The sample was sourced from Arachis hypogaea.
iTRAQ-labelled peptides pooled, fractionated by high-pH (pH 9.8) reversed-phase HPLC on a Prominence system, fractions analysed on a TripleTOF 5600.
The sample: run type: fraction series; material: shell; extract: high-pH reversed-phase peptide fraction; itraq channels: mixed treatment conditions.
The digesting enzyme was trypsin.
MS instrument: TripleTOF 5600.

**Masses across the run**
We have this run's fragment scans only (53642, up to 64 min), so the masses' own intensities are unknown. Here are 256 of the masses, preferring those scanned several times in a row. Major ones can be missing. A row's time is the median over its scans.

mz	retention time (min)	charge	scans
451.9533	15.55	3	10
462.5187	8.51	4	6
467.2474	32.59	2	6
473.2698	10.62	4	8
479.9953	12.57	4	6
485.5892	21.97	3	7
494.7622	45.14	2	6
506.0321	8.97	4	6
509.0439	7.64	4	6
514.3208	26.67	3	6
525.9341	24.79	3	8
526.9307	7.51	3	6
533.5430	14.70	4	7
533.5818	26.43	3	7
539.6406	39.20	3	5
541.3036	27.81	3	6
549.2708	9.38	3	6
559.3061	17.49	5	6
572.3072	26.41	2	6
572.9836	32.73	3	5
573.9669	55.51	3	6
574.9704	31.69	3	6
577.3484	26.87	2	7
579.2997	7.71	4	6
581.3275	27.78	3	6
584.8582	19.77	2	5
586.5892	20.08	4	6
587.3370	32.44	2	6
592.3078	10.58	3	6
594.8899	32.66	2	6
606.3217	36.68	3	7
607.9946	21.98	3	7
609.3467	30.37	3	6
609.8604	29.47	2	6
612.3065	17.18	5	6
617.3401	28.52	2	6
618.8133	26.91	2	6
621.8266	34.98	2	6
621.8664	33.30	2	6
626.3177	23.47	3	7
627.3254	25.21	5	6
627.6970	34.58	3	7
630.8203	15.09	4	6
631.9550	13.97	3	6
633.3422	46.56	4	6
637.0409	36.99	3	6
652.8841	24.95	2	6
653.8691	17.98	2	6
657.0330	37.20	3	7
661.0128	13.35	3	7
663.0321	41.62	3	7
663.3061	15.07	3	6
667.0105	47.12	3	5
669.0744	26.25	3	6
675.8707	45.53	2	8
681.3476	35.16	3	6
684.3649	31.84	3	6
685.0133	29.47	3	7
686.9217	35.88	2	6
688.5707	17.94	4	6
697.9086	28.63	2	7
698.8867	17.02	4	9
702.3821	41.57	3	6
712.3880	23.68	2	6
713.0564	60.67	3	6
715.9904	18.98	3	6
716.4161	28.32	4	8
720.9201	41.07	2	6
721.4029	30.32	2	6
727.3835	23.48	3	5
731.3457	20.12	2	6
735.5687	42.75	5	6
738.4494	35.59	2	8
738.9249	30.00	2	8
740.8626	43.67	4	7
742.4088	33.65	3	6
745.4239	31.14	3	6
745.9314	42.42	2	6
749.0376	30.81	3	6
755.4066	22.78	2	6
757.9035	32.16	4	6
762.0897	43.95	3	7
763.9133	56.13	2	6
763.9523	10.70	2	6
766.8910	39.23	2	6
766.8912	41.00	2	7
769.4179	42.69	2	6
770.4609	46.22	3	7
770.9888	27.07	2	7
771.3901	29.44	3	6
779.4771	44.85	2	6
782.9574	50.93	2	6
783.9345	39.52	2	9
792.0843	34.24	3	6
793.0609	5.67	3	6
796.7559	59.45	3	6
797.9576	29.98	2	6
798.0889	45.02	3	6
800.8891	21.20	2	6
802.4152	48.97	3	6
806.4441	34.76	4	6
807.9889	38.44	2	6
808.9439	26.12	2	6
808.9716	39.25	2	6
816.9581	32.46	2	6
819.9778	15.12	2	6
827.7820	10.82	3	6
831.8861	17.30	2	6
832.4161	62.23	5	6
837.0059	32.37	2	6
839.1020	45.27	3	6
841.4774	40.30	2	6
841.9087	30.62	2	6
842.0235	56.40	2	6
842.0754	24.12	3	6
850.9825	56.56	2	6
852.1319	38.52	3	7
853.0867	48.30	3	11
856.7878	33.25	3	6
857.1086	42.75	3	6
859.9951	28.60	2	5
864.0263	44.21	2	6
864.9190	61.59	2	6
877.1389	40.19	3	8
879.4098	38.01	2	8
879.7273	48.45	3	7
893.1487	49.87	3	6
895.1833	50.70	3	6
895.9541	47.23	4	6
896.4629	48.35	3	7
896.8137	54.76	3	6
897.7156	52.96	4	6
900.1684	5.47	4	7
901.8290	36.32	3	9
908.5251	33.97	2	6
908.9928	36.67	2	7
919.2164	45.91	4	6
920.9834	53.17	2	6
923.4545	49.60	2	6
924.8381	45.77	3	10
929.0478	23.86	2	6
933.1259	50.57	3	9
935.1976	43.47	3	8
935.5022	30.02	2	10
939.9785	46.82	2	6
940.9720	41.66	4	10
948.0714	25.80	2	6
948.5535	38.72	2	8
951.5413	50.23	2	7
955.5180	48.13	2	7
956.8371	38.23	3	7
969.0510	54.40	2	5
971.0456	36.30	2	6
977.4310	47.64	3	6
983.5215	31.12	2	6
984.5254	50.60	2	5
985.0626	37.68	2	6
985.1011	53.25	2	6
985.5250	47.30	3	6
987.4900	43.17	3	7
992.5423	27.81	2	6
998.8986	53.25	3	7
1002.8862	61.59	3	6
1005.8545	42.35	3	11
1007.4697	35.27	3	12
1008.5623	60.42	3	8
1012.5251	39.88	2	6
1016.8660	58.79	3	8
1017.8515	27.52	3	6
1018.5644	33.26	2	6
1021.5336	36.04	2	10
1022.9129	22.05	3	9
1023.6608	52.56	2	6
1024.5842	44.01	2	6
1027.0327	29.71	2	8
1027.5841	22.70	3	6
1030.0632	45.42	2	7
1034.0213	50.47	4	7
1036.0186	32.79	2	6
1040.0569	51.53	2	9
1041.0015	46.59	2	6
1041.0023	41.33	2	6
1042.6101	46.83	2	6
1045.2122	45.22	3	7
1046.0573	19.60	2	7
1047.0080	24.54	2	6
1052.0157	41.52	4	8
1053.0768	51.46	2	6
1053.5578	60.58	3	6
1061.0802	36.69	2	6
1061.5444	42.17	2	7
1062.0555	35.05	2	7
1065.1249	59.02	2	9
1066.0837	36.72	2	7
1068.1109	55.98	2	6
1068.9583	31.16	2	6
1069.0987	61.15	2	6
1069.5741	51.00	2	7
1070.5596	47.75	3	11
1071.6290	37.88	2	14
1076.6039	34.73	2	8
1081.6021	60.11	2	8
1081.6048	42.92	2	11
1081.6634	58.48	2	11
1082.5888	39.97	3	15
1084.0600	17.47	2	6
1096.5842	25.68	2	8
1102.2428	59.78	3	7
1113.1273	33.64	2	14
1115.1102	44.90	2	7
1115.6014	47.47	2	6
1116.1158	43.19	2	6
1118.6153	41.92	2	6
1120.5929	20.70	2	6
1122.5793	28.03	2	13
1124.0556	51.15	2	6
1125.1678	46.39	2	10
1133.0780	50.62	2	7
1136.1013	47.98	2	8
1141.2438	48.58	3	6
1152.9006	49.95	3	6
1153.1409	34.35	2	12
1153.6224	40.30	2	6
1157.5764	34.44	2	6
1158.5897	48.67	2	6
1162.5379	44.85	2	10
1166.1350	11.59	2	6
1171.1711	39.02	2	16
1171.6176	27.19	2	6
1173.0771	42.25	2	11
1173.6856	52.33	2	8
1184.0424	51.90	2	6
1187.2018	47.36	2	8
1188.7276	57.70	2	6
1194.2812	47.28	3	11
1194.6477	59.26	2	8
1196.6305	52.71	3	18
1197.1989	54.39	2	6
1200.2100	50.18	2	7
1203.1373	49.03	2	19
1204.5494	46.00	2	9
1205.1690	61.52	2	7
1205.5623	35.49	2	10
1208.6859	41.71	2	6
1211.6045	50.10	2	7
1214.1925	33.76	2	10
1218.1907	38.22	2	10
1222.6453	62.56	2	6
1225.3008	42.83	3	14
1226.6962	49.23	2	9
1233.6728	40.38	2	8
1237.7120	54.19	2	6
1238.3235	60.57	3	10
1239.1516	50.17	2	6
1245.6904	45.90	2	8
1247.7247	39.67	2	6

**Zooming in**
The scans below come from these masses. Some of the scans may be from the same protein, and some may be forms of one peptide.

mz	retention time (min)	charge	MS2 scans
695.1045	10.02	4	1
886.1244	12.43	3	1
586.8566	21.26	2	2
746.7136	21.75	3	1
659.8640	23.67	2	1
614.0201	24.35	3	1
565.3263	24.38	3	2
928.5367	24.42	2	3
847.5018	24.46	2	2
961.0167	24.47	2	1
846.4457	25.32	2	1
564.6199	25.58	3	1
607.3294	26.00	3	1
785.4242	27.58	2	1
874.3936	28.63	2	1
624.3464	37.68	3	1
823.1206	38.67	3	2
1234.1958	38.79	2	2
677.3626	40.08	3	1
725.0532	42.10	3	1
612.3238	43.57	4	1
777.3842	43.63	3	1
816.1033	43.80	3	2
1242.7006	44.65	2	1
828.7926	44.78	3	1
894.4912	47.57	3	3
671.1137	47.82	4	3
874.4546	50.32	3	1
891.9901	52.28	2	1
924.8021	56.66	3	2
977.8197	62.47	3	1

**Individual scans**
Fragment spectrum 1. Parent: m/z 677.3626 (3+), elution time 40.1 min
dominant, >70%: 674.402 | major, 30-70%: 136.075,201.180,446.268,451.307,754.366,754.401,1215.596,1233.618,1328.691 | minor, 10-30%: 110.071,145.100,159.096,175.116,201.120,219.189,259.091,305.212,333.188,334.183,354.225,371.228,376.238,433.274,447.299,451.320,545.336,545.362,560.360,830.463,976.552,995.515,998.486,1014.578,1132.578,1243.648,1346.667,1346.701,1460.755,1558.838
Fragment matches:
175.116 y1 +R
754.401 y6
560.360 b3 +[iTRAQ8plex]-AAL
674.402 b4 +N
1014.578 b8-H2O
136.075 immonium Y
305.212 intact tag
Rank 1: [iTRAQ8plex]-AALNLSGTMLGYYPVR (0.90)

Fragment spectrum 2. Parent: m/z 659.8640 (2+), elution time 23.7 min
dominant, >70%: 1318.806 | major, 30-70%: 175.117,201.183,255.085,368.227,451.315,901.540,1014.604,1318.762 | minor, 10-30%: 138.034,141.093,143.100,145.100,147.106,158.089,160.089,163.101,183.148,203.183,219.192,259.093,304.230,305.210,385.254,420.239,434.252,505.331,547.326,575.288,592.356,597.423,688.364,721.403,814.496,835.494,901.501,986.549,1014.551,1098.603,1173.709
Fragment matches: no ion series assigned
Rank 1: unassigned

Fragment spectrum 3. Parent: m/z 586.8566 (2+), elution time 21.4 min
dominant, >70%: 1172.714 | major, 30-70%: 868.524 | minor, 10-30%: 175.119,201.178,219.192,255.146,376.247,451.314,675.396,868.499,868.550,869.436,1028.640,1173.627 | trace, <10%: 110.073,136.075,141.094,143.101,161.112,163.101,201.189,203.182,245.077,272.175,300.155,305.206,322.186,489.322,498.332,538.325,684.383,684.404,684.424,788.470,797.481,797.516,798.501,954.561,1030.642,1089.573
Fragment matches:
175.119 y1 +R
272.175 y2 +P
498.332 y4 +LI
684.404 y6 +GE
797.481 y7 +I
376.247 b1 +[iTRAQ8plex]-A
489.322 b2 +I
675.396 b4 +GE
788.470 b5 +L
255.146 y2-NH3
Rank 1: [iTRAQ8plex]-AIGELIPR (0.50) or [iTRAQ8plex]-AIGEIIPR (0.50)
These differ only by I and L, which have the same mass.

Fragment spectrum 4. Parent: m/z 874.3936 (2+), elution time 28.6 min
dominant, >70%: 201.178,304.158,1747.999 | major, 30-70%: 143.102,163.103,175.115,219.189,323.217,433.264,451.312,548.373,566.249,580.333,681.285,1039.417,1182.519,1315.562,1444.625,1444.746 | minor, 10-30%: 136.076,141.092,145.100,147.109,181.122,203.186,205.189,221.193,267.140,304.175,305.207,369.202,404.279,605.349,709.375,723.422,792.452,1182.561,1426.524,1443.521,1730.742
Fragment matches:
175.115 y1 +R
304.158 y2 +E
566.249 y4 +FD
681.285 y5 +D
1039.417 y8 +GWD
433.264 b1 +[iTRAQ8plex]-Q
580.333 b2 +F
709.375 b3 +E
1182.519 b7
1444.625 b9 +FD
Rank 1: [iTRAQ8plex]-QFEGWDDFDER (0.99)

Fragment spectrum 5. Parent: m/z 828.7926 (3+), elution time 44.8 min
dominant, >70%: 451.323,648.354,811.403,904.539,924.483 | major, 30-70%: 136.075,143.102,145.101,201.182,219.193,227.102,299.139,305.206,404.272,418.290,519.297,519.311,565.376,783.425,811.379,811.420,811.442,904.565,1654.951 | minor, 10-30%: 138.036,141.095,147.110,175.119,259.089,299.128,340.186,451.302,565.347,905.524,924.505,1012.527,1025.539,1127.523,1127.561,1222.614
Fragment matches:
451.323 y1 +K[iTRAQ8plex]
904.539 y5
519.311 b2 +[iTRAQ8plex]-VD
648.354 b3 +E
811.420 b4 +Y
924.505 b5 +I
1025.539 b6 +T
783.425 a4
340.186 internal LPE
136.075 immonium Y
Rank 1: [iTRAQ8plex]-VDEYITQSLNLPEINK[iTRAQ8plex] (0.90)

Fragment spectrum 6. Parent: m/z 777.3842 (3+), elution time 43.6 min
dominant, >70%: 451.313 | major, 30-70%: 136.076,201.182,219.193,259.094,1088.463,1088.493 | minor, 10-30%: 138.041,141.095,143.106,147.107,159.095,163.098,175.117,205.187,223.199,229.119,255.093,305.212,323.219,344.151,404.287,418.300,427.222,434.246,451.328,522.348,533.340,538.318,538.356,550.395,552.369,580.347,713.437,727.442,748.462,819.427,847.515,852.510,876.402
Fragment matches:
175.117 y1 +R
876.402 y8
1088.493 y10 +PD
418.300 b1 +[iTRAQ8plex]-I
852.510 b5
136.076 immonium Y
305.212 intact tag
Rank 1: [iTRAQ8plex]-IISAYLNYPDAAEEDVSR (0.90)

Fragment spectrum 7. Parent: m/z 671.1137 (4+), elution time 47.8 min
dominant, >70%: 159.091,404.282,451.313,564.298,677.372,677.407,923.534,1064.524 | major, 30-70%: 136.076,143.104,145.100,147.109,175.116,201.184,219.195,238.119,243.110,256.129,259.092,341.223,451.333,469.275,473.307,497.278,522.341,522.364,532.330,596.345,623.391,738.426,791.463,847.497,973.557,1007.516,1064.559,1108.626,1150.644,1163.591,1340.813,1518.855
Fragment matches:
451.313 y1 +K[iTRAQ8plex]
522.364 y2 +A
623.391 y3 +T
923.534 y5 +WN
1150.644 y8 +GAV
1518.855 y12
404.282 b1 +[iTRAQ8plex]-V
677.407 b3 +C[Carbamidomethyl]L
847.497 b5 +LG
1007.516 b6 +C[Carbamidomethyl]
1064.559 b7 +G
238.119 internal PTG-H2O
256.129 internal PTG
159.091 immonium W
Rank 1: [iTRAQ8plex]-VC[Carbamidomethyl]LLGC[Carbamidomethyl]GVPTGLGAVWNTAK[iTRAQ8plex] (0.99)

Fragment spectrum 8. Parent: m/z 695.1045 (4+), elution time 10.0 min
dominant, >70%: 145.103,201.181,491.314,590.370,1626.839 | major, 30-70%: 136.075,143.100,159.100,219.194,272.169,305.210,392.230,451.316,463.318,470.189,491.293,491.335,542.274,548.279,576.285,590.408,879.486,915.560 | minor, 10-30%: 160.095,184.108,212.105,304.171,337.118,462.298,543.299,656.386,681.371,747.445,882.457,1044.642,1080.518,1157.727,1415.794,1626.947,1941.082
Fragment matches:
272.169 y2 +PR
915.560 y5 +NPK[iTRAQ8plex]
1415.794 y9
491.314 b2 +[iTRAQ8plex]-SV
590.370 b3 +V
879.486 b6 +SSD
463.318 a2
470.189 internal PNEE
305.210 intact tag
Rank 1: [iTRAQ8plex]-SVVSSDSNAPNEELENPK[iTRAQ8plex]PR (0.65)

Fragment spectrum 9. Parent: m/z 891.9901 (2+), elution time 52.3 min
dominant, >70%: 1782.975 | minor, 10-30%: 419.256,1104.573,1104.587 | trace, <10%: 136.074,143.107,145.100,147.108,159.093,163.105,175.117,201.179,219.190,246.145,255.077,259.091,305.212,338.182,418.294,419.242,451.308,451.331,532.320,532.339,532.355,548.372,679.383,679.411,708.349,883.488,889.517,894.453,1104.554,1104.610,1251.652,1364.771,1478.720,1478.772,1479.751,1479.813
Fragment matches:
175.117 y1 +R
338.182 y2 +Y
894.453 y7
1104.587 y9 +PI
1251.652 y10 +F
419.256 b1 +[iTRAQ8plex]-N
532.339 b2 +I
679.411 b3 +F
883.488 p-NH3 2+
1782.975 p
136.074 immonium Y
159.093 immonium W
305.212 intact tag
Rank 1: [iTRAQ8plex]-NIFPIWALGEYR (0.99)

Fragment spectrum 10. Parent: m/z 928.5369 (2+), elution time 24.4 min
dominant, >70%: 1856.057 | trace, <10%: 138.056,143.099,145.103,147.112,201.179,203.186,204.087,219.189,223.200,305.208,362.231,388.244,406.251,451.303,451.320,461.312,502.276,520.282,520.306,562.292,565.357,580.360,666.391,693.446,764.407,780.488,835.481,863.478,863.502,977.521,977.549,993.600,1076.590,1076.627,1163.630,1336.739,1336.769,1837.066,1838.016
Fragment matches:
451.320 y1 +K[iTRAQ8plex]
580.360 y2 +E
693.446 y3 +L
780.488 y4 +S
993.600 y6 +NV
1336.769 y9 +PFV
520.306 b2 +[iTRAQ8plex]-TN
863.502 b5 +PFV
977.549 b6 +N
1076.590 b7 +V
1163.630 b8 +S
Rank 1: [iTRAQ8plex]-TNPFVNVSLEK[iTRAQ8plex] (0.99)

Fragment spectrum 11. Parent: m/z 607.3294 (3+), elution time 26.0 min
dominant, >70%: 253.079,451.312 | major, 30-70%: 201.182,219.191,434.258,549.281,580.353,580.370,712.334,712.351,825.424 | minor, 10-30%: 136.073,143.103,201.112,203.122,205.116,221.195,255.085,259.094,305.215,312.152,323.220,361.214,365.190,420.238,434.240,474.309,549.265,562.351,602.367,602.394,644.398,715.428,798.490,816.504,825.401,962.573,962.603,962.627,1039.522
Fragment matches:
451.312 y1 +K[iTRAQ8plex]
580.353 y2 +E
434.258 b1 +[iTRAQ8plex]-E
549.281 b2 +D
712.351 b3 +Y
825.424 b4 +L
1039.522 b6 +VD
562.351 y2-H2O
136.073 immonium Y
Rank 1: [iTRAQ8plex]-EDYLVDSIEK[iTRAQ8plex] picked at isotope +1 (0.99)

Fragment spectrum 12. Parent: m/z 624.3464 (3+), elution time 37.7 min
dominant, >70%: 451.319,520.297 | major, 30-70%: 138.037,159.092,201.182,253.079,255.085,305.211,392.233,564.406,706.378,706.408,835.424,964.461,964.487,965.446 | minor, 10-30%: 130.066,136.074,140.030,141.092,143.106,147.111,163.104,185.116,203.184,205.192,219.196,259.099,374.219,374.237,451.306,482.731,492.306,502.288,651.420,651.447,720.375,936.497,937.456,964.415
Fragment matches:
451.319 y1 +K[iTRAQ8plex]
564.406 y2 +L
835.424 b5
964.461 b6 +E
305.211 intact tag
Rank 1: [iTRAQ8plex]-NVDDSELVMLK[iTRAQ8plex] (0.55)

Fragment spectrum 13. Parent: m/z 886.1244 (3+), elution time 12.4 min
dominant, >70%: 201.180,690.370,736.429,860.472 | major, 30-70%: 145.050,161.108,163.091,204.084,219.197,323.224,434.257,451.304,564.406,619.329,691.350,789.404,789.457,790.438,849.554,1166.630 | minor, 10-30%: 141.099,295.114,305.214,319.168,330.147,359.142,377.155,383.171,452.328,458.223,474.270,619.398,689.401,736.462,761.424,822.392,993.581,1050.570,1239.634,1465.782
Fragment matches:
564.406 y2 +LK[iTRAQ8plex]
736.462 y4 +GD
993.581 y7 +GSL
434.257 b1 +[iTRAQ8plex]-E
619.329 b3 +GQ
690.370 b4 +A
860.472 b6 +VA
Rank 1: [iTRAQ8plex]-EGQAVASQNQSSNGGSLGDLK[iTRAQ8plex] picked at isotope +1 (0.35) or [iTRAQ8plex]-EGQAVASQNQSSN[Deamidated]GGSLGDLK[iTRAQ8plex] (0.30) or [iTRAQ8plex]-EGQAVASQN[Deamidated]QSSNGGSLGDLK[iTRAQ8plex] (0.15)
The extra dalton could be deamidation or an isotope peak.

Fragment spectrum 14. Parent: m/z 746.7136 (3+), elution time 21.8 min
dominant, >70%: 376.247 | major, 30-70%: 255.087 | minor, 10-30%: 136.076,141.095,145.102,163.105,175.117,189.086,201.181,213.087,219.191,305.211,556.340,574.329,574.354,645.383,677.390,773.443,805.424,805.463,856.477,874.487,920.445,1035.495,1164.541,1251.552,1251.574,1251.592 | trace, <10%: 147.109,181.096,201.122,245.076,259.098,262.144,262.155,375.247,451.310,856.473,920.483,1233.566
Fragment matches:
175.117 y1 +R
262.155 y2 +S
920.483 y8
1035.495 y9 +D
1164.541 y10 +E
1251.574 y11 +S
376.247 b1 +[iTRAQ8plex]-A
574.354 b3 +PT
645.383 b4 +A
773.443 b5 +Q
874.487 b6 +T
1233.566 y11-H2O
556.340 b3-H2O
856.477 b6-H2O
189.086 internal TS
201.122 internal IS
245.076 internal ED
305.211 intact tag
Rank 1: [iTRAQ8plex]-APTAQTISEDDETSLLSR (0.99)

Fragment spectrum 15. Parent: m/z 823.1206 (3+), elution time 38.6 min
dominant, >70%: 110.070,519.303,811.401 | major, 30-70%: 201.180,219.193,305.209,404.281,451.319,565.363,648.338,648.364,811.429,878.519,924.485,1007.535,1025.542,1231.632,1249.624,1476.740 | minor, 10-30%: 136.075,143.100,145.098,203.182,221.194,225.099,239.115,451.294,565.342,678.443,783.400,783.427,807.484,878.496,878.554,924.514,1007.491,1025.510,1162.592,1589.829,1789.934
Fragment matches:
451.319 y1 +K[iTRAQ8plex]
565.363 y2 +N
678.443 y3 +I
807.484 y4 +E
878.519 y5 +A
404.281 b1 +[iTRAQ8plex]-V
519.303 b2 +D
648.338 b3 +E
811.401 b4 +Y
924.485 b5 +I
1025.542 b6 +T
1162.592 b7 +H
1249.624 b8 +S
1476.740 b10 +LN
1589.829 b11 +L
1789.934 b13 +AE
1007.535 b6-H2O
1231.632 b8-H2O
225.099 internal HS
110.070 immonium H
136.075 immonium Y
305.209 intact tag
Rank 1: [iTRAQ8plex]-VDEYITHSLNLAEINK[iTRAQ8plex] (0.99)

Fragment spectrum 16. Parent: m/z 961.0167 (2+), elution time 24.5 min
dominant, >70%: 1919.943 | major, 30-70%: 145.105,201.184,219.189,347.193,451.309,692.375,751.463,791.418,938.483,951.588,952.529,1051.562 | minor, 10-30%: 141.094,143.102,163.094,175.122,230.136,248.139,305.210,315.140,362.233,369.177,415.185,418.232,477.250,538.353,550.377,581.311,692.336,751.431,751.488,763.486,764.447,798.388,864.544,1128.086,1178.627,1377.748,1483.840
Fragment matches:
538.353 y2 +SK[iTRAQ8plex]
362.233 b1 +[iTRAQ8plex]-G
791.418 b5
938.483 b6 +F
1051.562 b7 +L
952.529 p-NH3 2+
305.210 intact tag
Rank 1: [iTRAQ8plex]-GDSQVFLFANSK[iTRAQ8plex] (0.90)

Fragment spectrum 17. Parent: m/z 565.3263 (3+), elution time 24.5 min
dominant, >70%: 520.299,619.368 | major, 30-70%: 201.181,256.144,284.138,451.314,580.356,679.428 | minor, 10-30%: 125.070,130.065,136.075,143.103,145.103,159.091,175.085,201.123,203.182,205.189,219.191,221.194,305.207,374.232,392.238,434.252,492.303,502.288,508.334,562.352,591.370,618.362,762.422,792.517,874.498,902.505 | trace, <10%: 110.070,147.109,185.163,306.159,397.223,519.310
Fragment matches:
451.314 y1 +K[iTRAQ8plex]
580.356 y2 +E
679.428 y3 +V
792.517 y4 +L
392.238 b1 +[iTRAQ8plex]-S
520.299 b2 +Q
619.368 b3 +V
902.505 b5 +PW
562.352 y2-H2O
502.288 b2-H2O
492.303 a2
591.370 a3
874.498 a5
256.144 internal PW-CO
284.138 internal PW
397.223 internal PWL
159.091 immonium W
Rank 1: [iTRAQ8plex]-SQVPWLVEK[iTRAQ8plex] (0.99)

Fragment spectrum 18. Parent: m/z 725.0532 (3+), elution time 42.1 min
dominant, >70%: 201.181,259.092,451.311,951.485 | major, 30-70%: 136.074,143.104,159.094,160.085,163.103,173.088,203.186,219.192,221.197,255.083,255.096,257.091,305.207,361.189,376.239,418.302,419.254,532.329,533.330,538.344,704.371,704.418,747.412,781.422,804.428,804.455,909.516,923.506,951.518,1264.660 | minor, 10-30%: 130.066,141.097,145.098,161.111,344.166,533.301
Fragment matches:
451.311 y1 +K[iTRAQ8plex]
538.344 y2 +S
909.516 y5 +QGW
418.302 b1 +[iTRAQ8plex]-L
533.330 b2 +D
747.412 b4 +VN[Deamidated]
804.428 b5 +G
951.518 b6 +F
1264.660 b9 +LAE
923.506 a6
159.094 immonium W
Rank 1: [iTRAQ8plex]-LDVN[Deamidated]GFLAEQGWSK[iTRAQ8plex] (0.95)

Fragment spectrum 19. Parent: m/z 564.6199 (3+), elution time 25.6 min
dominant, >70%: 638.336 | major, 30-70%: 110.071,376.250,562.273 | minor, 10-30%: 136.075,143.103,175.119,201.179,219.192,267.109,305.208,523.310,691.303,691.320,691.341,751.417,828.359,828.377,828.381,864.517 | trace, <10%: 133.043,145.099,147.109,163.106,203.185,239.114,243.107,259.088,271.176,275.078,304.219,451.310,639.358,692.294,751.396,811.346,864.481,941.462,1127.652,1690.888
Fragment matches:
175.119 y1 +R
562.273 y5
691.320 y6 +E
828.377 y7 +H
941.462 y8 +L
376.250 b1 +[iTRAQ8plex]-A
523.310 b2 +F
638.336 b3 +D
751.417 b4 +L
864.517 b5 +L
271.176 y2-NH3
811.346 y7-NH3
239.114 internal HE-CO
267.109 internal HE
110.071 immonium H
133.043 immonium C(cam)
Rank 1: [iTRAQ8plex]-AFDLLHEGGC[Carbamidomethyl]LR (0.99)

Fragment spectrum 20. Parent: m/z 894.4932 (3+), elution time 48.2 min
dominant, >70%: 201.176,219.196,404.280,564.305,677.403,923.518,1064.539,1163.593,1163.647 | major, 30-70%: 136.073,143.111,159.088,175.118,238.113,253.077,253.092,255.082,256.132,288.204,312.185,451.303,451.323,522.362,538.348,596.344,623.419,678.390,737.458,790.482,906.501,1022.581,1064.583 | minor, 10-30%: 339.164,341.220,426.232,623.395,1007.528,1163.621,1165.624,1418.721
Same neutral mass as scan 7, in a different charge state and at about the same time. Recurring here: scan 7's b1, b3, b6, b7, y1, y2, y3 and y5.
Fragment matches:
451.323 y1 +K[iTRAQ8plex]
522.362 y2 +A
623.395 y3 +T
737.458 y4 +N
923.518 y5 +W
1022.581 y6 +V
404.280 b1 +[iTRAQ8plex]-V
564.305 b2 +C[Carbamidomethyl]
677.403 b3 +L
790.482 b4 +L
1007.528 b6 +GC[Carbamidomethyl]
1064.539 b7 +G
1163.621 b8 +V
1418.721 b11 +PTG
906.501 y5-NH3
341.220 internal LGAV
426.232 internal PTGLG
Rank 1: [iTRAQ8plex]-VC[Carbamidomethyl]LLGC[Carbamidomethyl]GVPTGLGAVWNTAK[iTRAQ8plex] (0.99)

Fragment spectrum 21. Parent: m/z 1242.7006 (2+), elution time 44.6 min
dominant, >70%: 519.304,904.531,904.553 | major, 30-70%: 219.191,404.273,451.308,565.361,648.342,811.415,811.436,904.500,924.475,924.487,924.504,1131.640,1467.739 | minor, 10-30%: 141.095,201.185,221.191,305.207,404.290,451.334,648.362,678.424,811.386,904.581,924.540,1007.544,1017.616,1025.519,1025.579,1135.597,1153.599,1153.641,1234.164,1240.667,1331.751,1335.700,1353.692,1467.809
Same neutral mass as scan 5, in a different charge state and at about the same time. Recurring here: scan 5's b2, b3, b4, b5, b6 and y5.
Fragment matches:
451.308 y1 +K[iTRAQ8plex]
565.361 y2 +N
904.531 y5 +PEI
1017.616 y6 +L
1131.640 y7 +N
1331.751 y9 +SL
404.273 b1 +[iTRAQ8plex]-V
519.304 b2 +D
648.342 b3 +E
811.415 b4 +Y
924.504 b5 +I
1025.519 b6 +T
1153.599 b7 +Q
1353.692 b9 +SL
1467.739 b10 +N
1007.544 b6-H2O
1135.597 b7-H2O
1335.700 b9-H2O
1234.164 p-NH3 2+
Rank 1: [iTRAQ8plex]-VDEYITQSLNLPEINK[iTRAQ8plex] (0.99)

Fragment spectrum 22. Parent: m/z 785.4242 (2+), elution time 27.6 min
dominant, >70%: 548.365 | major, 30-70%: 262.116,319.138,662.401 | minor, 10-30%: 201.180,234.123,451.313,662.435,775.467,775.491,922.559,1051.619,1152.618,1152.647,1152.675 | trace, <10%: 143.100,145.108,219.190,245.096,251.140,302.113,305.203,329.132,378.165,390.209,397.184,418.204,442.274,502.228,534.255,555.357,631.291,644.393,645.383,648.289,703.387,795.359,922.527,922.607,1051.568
Fragment matches:
451.313 y1 +K[iTRAQ8plex]
548.365 y2 +P
662.401 y3 +N
775.491 y4 +I
922.559 y5 +F
1152.647 y7 +TE
262.116 b2 +NF
319.138 b3 +G
418.204 b4 +V
648.289 b6 +TE
795.359 b7 +F
644.393 y3-H2O
645.383 y3-NH3
302.113 b3-NH3
502.228 b5-NH3
234.123 a2
390.209 a4
378.165 internal TEF
Rank 1: NFGVTEFINPK[iTRAQ8plex] (0.99)

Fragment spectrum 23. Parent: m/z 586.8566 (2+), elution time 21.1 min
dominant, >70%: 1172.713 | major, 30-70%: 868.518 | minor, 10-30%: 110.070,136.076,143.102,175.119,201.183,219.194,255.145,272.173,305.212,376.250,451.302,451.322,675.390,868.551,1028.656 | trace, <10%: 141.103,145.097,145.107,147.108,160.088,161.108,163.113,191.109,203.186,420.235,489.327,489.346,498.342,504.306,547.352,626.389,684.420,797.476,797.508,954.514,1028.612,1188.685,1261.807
Fragment matches:
175.119 y1 +R
272.173 y2 +P
498.342 y4 +LI
797.476 y7 +IGE
376.250 b1 +[iTRAQ8plex]-A
489.327 b2 +I
675.390 b4 +GE
255.145 y2-NH3
305.212 intact tag
Rank 1: [iTRAQ8plex]-AIGELIPR (0.50) or [iTRAQ8plex]-AIGEIIPR (0.50)
These differ only by I and L, which have the same mass.

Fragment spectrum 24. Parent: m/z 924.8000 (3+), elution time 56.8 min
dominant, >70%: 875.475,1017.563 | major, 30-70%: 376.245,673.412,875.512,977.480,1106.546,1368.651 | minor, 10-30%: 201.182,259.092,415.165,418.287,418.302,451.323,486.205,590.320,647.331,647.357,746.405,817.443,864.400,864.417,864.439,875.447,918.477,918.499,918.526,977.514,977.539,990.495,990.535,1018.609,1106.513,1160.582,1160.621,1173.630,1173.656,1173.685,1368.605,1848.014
Fragment matches:
875.475 y8
990.495 y9 +D
1160.621 y11 +GI
418.302 b1 +[iTRAQ8plex]-L
864.417 b5
977.514 b6 +I
1106.546 b7 +E
1368.651 b9 +FD
Rank 1: [iTRAQ8plex]-LTDDDIEFDMIGIDPSLANAFR (0.90)

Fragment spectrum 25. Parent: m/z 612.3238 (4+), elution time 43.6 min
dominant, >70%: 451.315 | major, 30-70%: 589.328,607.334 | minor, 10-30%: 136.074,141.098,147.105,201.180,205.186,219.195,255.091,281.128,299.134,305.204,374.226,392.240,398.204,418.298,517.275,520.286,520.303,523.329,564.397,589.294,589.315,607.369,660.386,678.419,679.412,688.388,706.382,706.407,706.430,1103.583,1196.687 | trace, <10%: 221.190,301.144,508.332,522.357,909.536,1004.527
Fragment matches:
451.315 y1 +K[iTRAQ8plex]
564.397 y2 +L
909.536 y5 +TED
1196.687 y8 +SSL
392.240 b1 +[iTRAQ8plex]-S
520.303 b2 +Q
607.334 b3 +S
706.407 b4 +V
1004.527 b7 +PSN
1103.583 b8 +V
589.328 b3-H2O
688.388 b4-H2O
299.134 internal PSN
398.204 internal VPSN
Rank 1: [iTRAQ8plex]-SQSVPSNVFSSLTEDLK[iTRAQ8plex] (0.99)

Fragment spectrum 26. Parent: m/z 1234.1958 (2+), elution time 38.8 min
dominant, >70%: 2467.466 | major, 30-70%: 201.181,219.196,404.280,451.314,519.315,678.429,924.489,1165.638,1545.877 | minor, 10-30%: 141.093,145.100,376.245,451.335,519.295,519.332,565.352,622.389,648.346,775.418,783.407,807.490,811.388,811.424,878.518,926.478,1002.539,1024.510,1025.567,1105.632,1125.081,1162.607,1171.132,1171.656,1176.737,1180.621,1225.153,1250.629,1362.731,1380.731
The same neutral mass as scan 15, at another charge and at about the same time. The peaks in common include that scan's b2, b3, b5, b7, y1, y2, y4 and y5.
Fragment matches:
451.314 y1 +K[iTRAQ8plex]
565.352 y2 +N
807.490 y4 +EI
878.518 y5 +A
1105.632 y7 +NL
404.280 b1 +[iTRAQ8plex]-V
519.315 b2 +D
648.346 b3 +E
811.424 b4 +Y
924.489 b5 +I
1162.607 b7 +TH
1362.731 b9 +SL
Rank 1: [iTRAQ8plex]-VDEYITHSLNLAEINK[iTRAQ8plex] (0.99)

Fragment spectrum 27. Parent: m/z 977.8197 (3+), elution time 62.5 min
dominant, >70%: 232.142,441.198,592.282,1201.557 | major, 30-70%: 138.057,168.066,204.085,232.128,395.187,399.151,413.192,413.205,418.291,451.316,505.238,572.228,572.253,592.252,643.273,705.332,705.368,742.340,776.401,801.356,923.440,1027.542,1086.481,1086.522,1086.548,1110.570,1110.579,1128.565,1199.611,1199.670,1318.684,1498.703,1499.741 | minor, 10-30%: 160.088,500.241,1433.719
Fragment matches:
232.142 y2 +GR
505.238 y5 +TGD
776.401 y8 +AIS
923.440 y9 +F
1086.522 y10 +Y
1201.557 y11 +D
1498.703 y14 +PSL
1027.542 b9
1199.611 b11 +TA
1433.719 b13 +FS
592.282 y11-H2O 2+
399.151 b4-H2O
1110.579 b10-H2O
413.205 internal PSLD
Rank 1: [Acetyl]-ASTDIRDILTAFSPSLDYFAISTGDGR (0.90)

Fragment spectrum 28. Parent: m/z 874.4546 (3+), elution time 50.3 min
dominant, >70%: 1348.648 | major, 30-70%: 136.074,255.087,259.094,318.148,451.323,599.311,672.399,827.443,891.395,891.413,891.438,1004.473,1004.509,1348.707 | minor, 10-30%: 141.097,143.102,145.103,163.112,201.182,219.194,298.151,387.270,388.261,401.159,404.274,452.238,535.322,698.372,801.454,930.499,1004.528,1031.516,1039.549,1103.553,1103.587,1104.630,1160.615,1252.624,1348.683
Fragment matches:
387.270 y3 +VLR
672.399 y6 +GLD
801.454 y7 +E
930.499 y8 +E
1348.683 y12
599.311 b2 +[iTRAQ8plex]-M[Oxidation]F
891.413 b4 +YE
1004.509 b5 +I
1103.587 b6 +V
535.322 b2-CH4SO
318.148 internal PGY
136.074 immonium Y
Rank 1: [iTRAQ8plex]-M[Oxidation]FYEIVVAPGYTEEGLDVLR (0.90)

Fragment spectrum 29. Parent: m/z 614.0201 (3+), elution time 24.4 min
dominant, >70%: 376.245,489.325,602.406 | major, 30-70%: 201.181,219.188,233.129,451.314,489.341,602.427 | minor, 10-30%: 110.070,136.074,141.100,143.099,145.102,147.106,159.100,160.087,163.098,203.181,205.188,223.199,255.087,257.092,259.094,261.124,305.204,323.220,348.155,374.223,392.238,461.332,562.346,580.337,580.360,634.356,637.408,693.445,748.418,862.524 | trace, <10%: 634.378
Fragment matches:
451.314 y1 +K[iTRAQ8plex]
637.408 y3 +SV
392.238 b1 +[iTRAQ8plex]-S
634.378 b3 +LE
748.418 b4 +N
Rank 1: [iTRAQ8plex]-SLENLTLQSVK[iTRAQ8plex] (0.70) or [iTRAQ8plex]-TVEQLGRATEK[iTRAQ8plex] (0.10)
Another sequence also explains some of the peaks.

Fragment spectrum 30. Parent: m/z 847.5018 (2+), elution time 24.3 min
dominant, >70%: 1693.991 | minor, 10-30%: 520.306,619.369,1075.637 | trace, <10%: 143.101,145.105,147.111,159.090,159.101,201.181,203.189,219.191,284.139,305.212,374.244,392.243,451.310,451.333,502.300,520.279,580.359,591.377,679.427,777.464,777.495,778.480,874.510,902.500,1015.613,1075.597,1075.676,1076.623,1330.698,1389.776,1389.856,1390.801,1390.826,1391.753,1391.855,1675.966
The same neutral mass as scan 17, in a different charge state and at about the same time. The peaks in common include that scan's b1, b2, b3, b5, y2 and y3.
Fragment matches:
580.359 y2 +EK[iTRAQ8plex]
679.427 y3 +V
1075.637 y6 +PWL
392.243 b1 +[iTRAQ8plex]-S
520.306 b2 +Q
619.369 b3 +V
902.500 b5 +PW
591.377 a3
874.510 a5
159.090 immonium W
305.212 intact tag
Rank 1: [iTRAQ8plex]-SQVPWLVEK[iTRAQ8plex] (0.99)

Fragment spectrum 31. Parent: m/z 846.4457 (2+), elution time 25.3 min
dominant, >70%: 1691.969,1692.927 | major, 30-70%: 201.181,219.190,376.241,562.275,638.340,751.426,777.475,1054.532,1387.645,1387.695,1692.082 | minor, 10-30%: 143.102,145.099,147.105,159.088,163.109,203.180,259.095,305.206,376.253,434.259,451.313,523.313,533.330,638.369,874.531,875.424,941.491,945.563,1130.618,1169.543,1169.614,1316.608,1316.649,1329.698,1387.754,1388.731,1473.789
Same neutral mass as scan 19, in a different charge state and at about the same time. The peaks in common include scan 19's b1, b2, b3, b4 and y5.
Fragment matches:
562.275 y5
1054.532 y9
1316.649 y11 +FD
376.253 b1 +[iTRAQ8plex]-A
523.313 b2 +F
638.340 b3 +D
751.426 b4 +L
1130.618 b7 +LHE
1169.614 b8-H2O
Rank 1: [iTRAQ8plex]-AFDLLHEGGC[Carbamidomethyl]LR (0.90)

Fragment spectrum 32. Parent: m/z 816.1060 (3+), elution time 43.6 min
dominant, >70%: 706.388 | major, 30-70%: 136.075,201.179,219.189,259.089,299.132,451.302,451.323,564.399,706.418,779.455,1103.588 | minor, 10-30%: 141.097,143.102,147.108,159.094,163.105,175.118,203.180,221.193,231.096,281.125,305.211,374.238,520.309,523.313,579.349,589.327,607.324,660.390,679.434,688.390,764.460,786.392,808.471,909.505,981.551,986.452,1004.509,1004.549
The same neutral mass as scan 25, in a different charge state and at about the same time. Recurring here: scan 25's b2, b3, b7, b8, y1 and y2.
Fragment matches:
451.323 y1 +K[iTRAQ8plex]
564.399 y2 +L
679.434 y3 +D
808.471 y4 +E
909.505 y5 +T
520.309 b2 +[iTRAQ8plex]-SQ
607.324 b3 +S
1004.549 b7
1103.588 b8 +V
589.327 b3-H2O
688.390 b4-H2O
579.349 a3
305.211 intact tag
Rank 1: [iTRAQ8plex]-SQSVPSNVFSSLTEDLK[iTRAQ8plex] (0.99)

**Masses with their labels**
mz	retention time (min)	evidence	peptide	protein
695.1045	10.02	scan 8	[iTRAQ8plex]-SVVSSDSNAPNEELENPK[iTRAQ8plex]PR (uncertain)	RRM domain-containing protein (A0A444YU73), if the peptide is right
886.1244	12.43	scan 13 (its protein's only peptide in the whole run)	[iTRAQ8plex]-EGQAVASQNQSSNGGSLGDLK[iTRAQ8plex] picked at isotope +1 (only a guess)	Poly [ADP-ribose] polymerase (A0A445CK95), if the peptide is right (rests on one peptide)
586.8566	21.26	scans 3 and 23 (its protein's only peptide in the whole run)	[iTRAQ8plex]-AIGELIPR (I or L uncertain)	Clathrin light chain (A0A445EBD8) (rests on one peptide)
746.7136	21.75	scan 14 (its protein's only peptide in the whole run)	[iTRAQ8plex]-APTAQTISEDDETSLLSR	Uncharacterized protein (A0A445AW04) (rests on one peptide)
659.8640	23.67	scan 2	no label	-
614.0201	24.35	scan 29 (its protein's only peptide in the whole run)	[iTRAQ8plex]-SLENLTLQSVK[iTRAQ8plex] (uncertain)	Stromal processing peptidase, chloroplastic (A0A444Z7U2), if the peptide is right (rests on one peptide)
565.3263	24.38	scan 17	[iTRAQ8plex]-SQVPWLVEK[iTRAQ8plex]	a variant or close relative of S-(hydroxymethyl)glutathione dehydrogenase (A0A445AFM7)
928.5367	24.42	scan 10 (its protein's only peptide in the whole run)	[iTRAQ8plex]-TNPFVNVSLEK[iTRAQ8plex]	Lipoyl-binding domain-containing protein (A0A444X1X5) (rests on one peptide)
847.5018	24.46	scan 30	[iTRAQ8plex]-SQVPWLVEK[iTRAQ8plex]	a variant or close relative of S-(hydroxymethyl)glutathione dehydrogenase (A0A445AFM7)
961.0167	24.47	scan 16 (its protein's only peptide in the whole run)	[iTRAQ8plex]-GDSQVFLFANSK[iTRAQ8plex]	Large ribosomal subunit protein eL24 (A0A445E7L6) (rests on one peptide)
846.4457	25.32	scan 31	[iTRAQ8plex]-AFDLLHEGGC[Carbamidomethyl]LR	S-(hydroxymethyl)glutathione dehydrogenase (A0A445AFM7)
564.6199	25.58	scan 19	[iTRAQ8plex]-AFDLLHEGGC[Carbamidomethyl]LR	S-(hydroxymethyl)glutathione dehydrogenase (A0A445AFM7)
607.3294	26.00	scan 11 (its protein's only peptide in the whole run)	[iTRAQ8plex]-EDYLVDSIEK[iTRAQ8plex] picked at isotope +1	Poly [ADP-ribose] polymerase (A0A445CK95) (rests on one peptide)
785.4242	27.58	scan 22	NFGVTEFINPK[iTRAQ8plex]	S-(hydroxymethyl)glutathione dehydrogenase (A0A445AFM7)
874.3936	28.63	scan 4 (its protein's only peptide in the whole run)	[iTRAQ8plex]-QFEGWDDFDER	Ubiquitin-like domain-containing protein (A0A445EVU8) (rests on one peptide)
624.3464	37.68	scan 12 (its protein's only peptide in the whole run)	[iTRAQ8plex]-NVDDSELVMLK[iTRAQ8plex] (uncertain)	Uncharacterized protein (A0A445EFP9), if the peptide is right (rests on one peptide)
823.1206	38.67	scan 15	[iTRAQ8plex]-VDEYITHSLNLAEINK[iTRAQ8plex]	a variant or close relative of S-(hydroxymethyl)glutathione dehydrogenase (A0A445AFM7)
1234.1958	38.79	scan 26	[iTRAQ8plex]-VDEYITHSLNLAEINK[iTRAQ8plex]	a variant or close relative of S-(hydroxymethyl)glutathione dehydrogenase (A0A445AFM7)
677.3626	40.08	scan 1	[iTRAQ8plex]-AALNLSGTMLGYYPVR	RRM domain-containing protein (A0A444YU73)
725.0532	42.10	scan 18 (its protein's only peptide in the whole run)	[iTRAQ8plex]-LDVN[Deamidated]GFLAEQGWSK[iTRAQ8plex]	Rieske domain-containing protein (A0A444ZRL5) (rests on one peptide)
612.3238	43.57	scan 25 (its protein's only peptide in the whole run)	[iTRAQ8plex]-SQSVPSNVFSSLTEDLK[iTRAQ8plex]	ubiquitinyl hydrolase 1 (A0A444YX62) (rests on one peptide)
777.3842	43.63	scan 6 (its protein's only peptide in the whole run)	[iTRAQ8plex]-IISAYLNYPDAAEEDVSR	Uncharacterized protein (A0A445DKS0) (rests on one peptide)
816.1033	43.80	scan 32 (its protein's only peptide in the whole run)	[iTRAQ8plex]-SQSVPSNVFSSLTEDLK[iTRAQ8plex]	ubiquitinyl hydrolase 1 (A0A444YX62) (rests on one peptide)
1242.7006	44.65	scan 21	[iTRAQ8plex]-VDEYITQSLNLPEINK[iTRAQ8plex]	S-(hydroxymethyl)glutathione dehydrogenase (A0A445AFM7)
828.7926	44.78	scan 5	[iTRAQ8plex]-VDEYITQSLNLPEINK[iTRAQ8plex]	S-(hydroxymethyl)glutathione dehydrogenase (A0A445AFM7)
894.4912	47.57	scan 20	[iTRAQ8plex]-VC[Carbamidomethyl]LLGC[Carbamidomethyl]GVPTGLGAVWNTAK[iTRAQ8plex]	S-(hydroxymethyl)glutathione dehydrogenase (A0A445AFM7)
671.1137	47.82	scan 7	[iTRAQ8plex]-VC[Carbamidomethyl]LLGC[Carbamidomethyl]GVPTGLGAVWNTAK[iTRAQ8plex]	S-(hydroxymethyl)glutathione dehydrogenase (A0A445AFM7)
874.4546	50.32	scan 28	[iTRAQ8plex]-M[Oxidation]FYEIVVAPGYTEEGLDVLR	MGS-like domain-containing protein (A0A445B1A4)
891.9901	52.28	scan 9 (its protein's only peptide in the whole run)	[iTRAQ8plex]-NIFPIWALGEYR	Terpene cyclase/mutase family member (A0A444X1S1) (rests on one peptide)
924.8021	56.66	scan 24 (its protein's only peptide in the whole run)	[iTRAQ8plex]-LTDDDIEFDMIGIDPSLANAFR	DNA-directed RNA polymerases I and III subunit RPAC1 (A0A444XJ82) (rests on one peptide)
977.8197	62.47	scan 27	[Acetyl]-ASTDIRDILTAFSPSLDYFAISTGDGR	Small-subunit processome Utp12 domain-containing protein (A0A445AWR4)

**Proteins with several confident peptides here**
- Scans 5, 7, 15, 17, 19, 20, 21, 22, 26, 30 and 31: 6 peptides of S-(hydroxymethyl)glutathione dehydrogenase (Ahy_B02g058895, A0A445AFM7) or of its close relatives.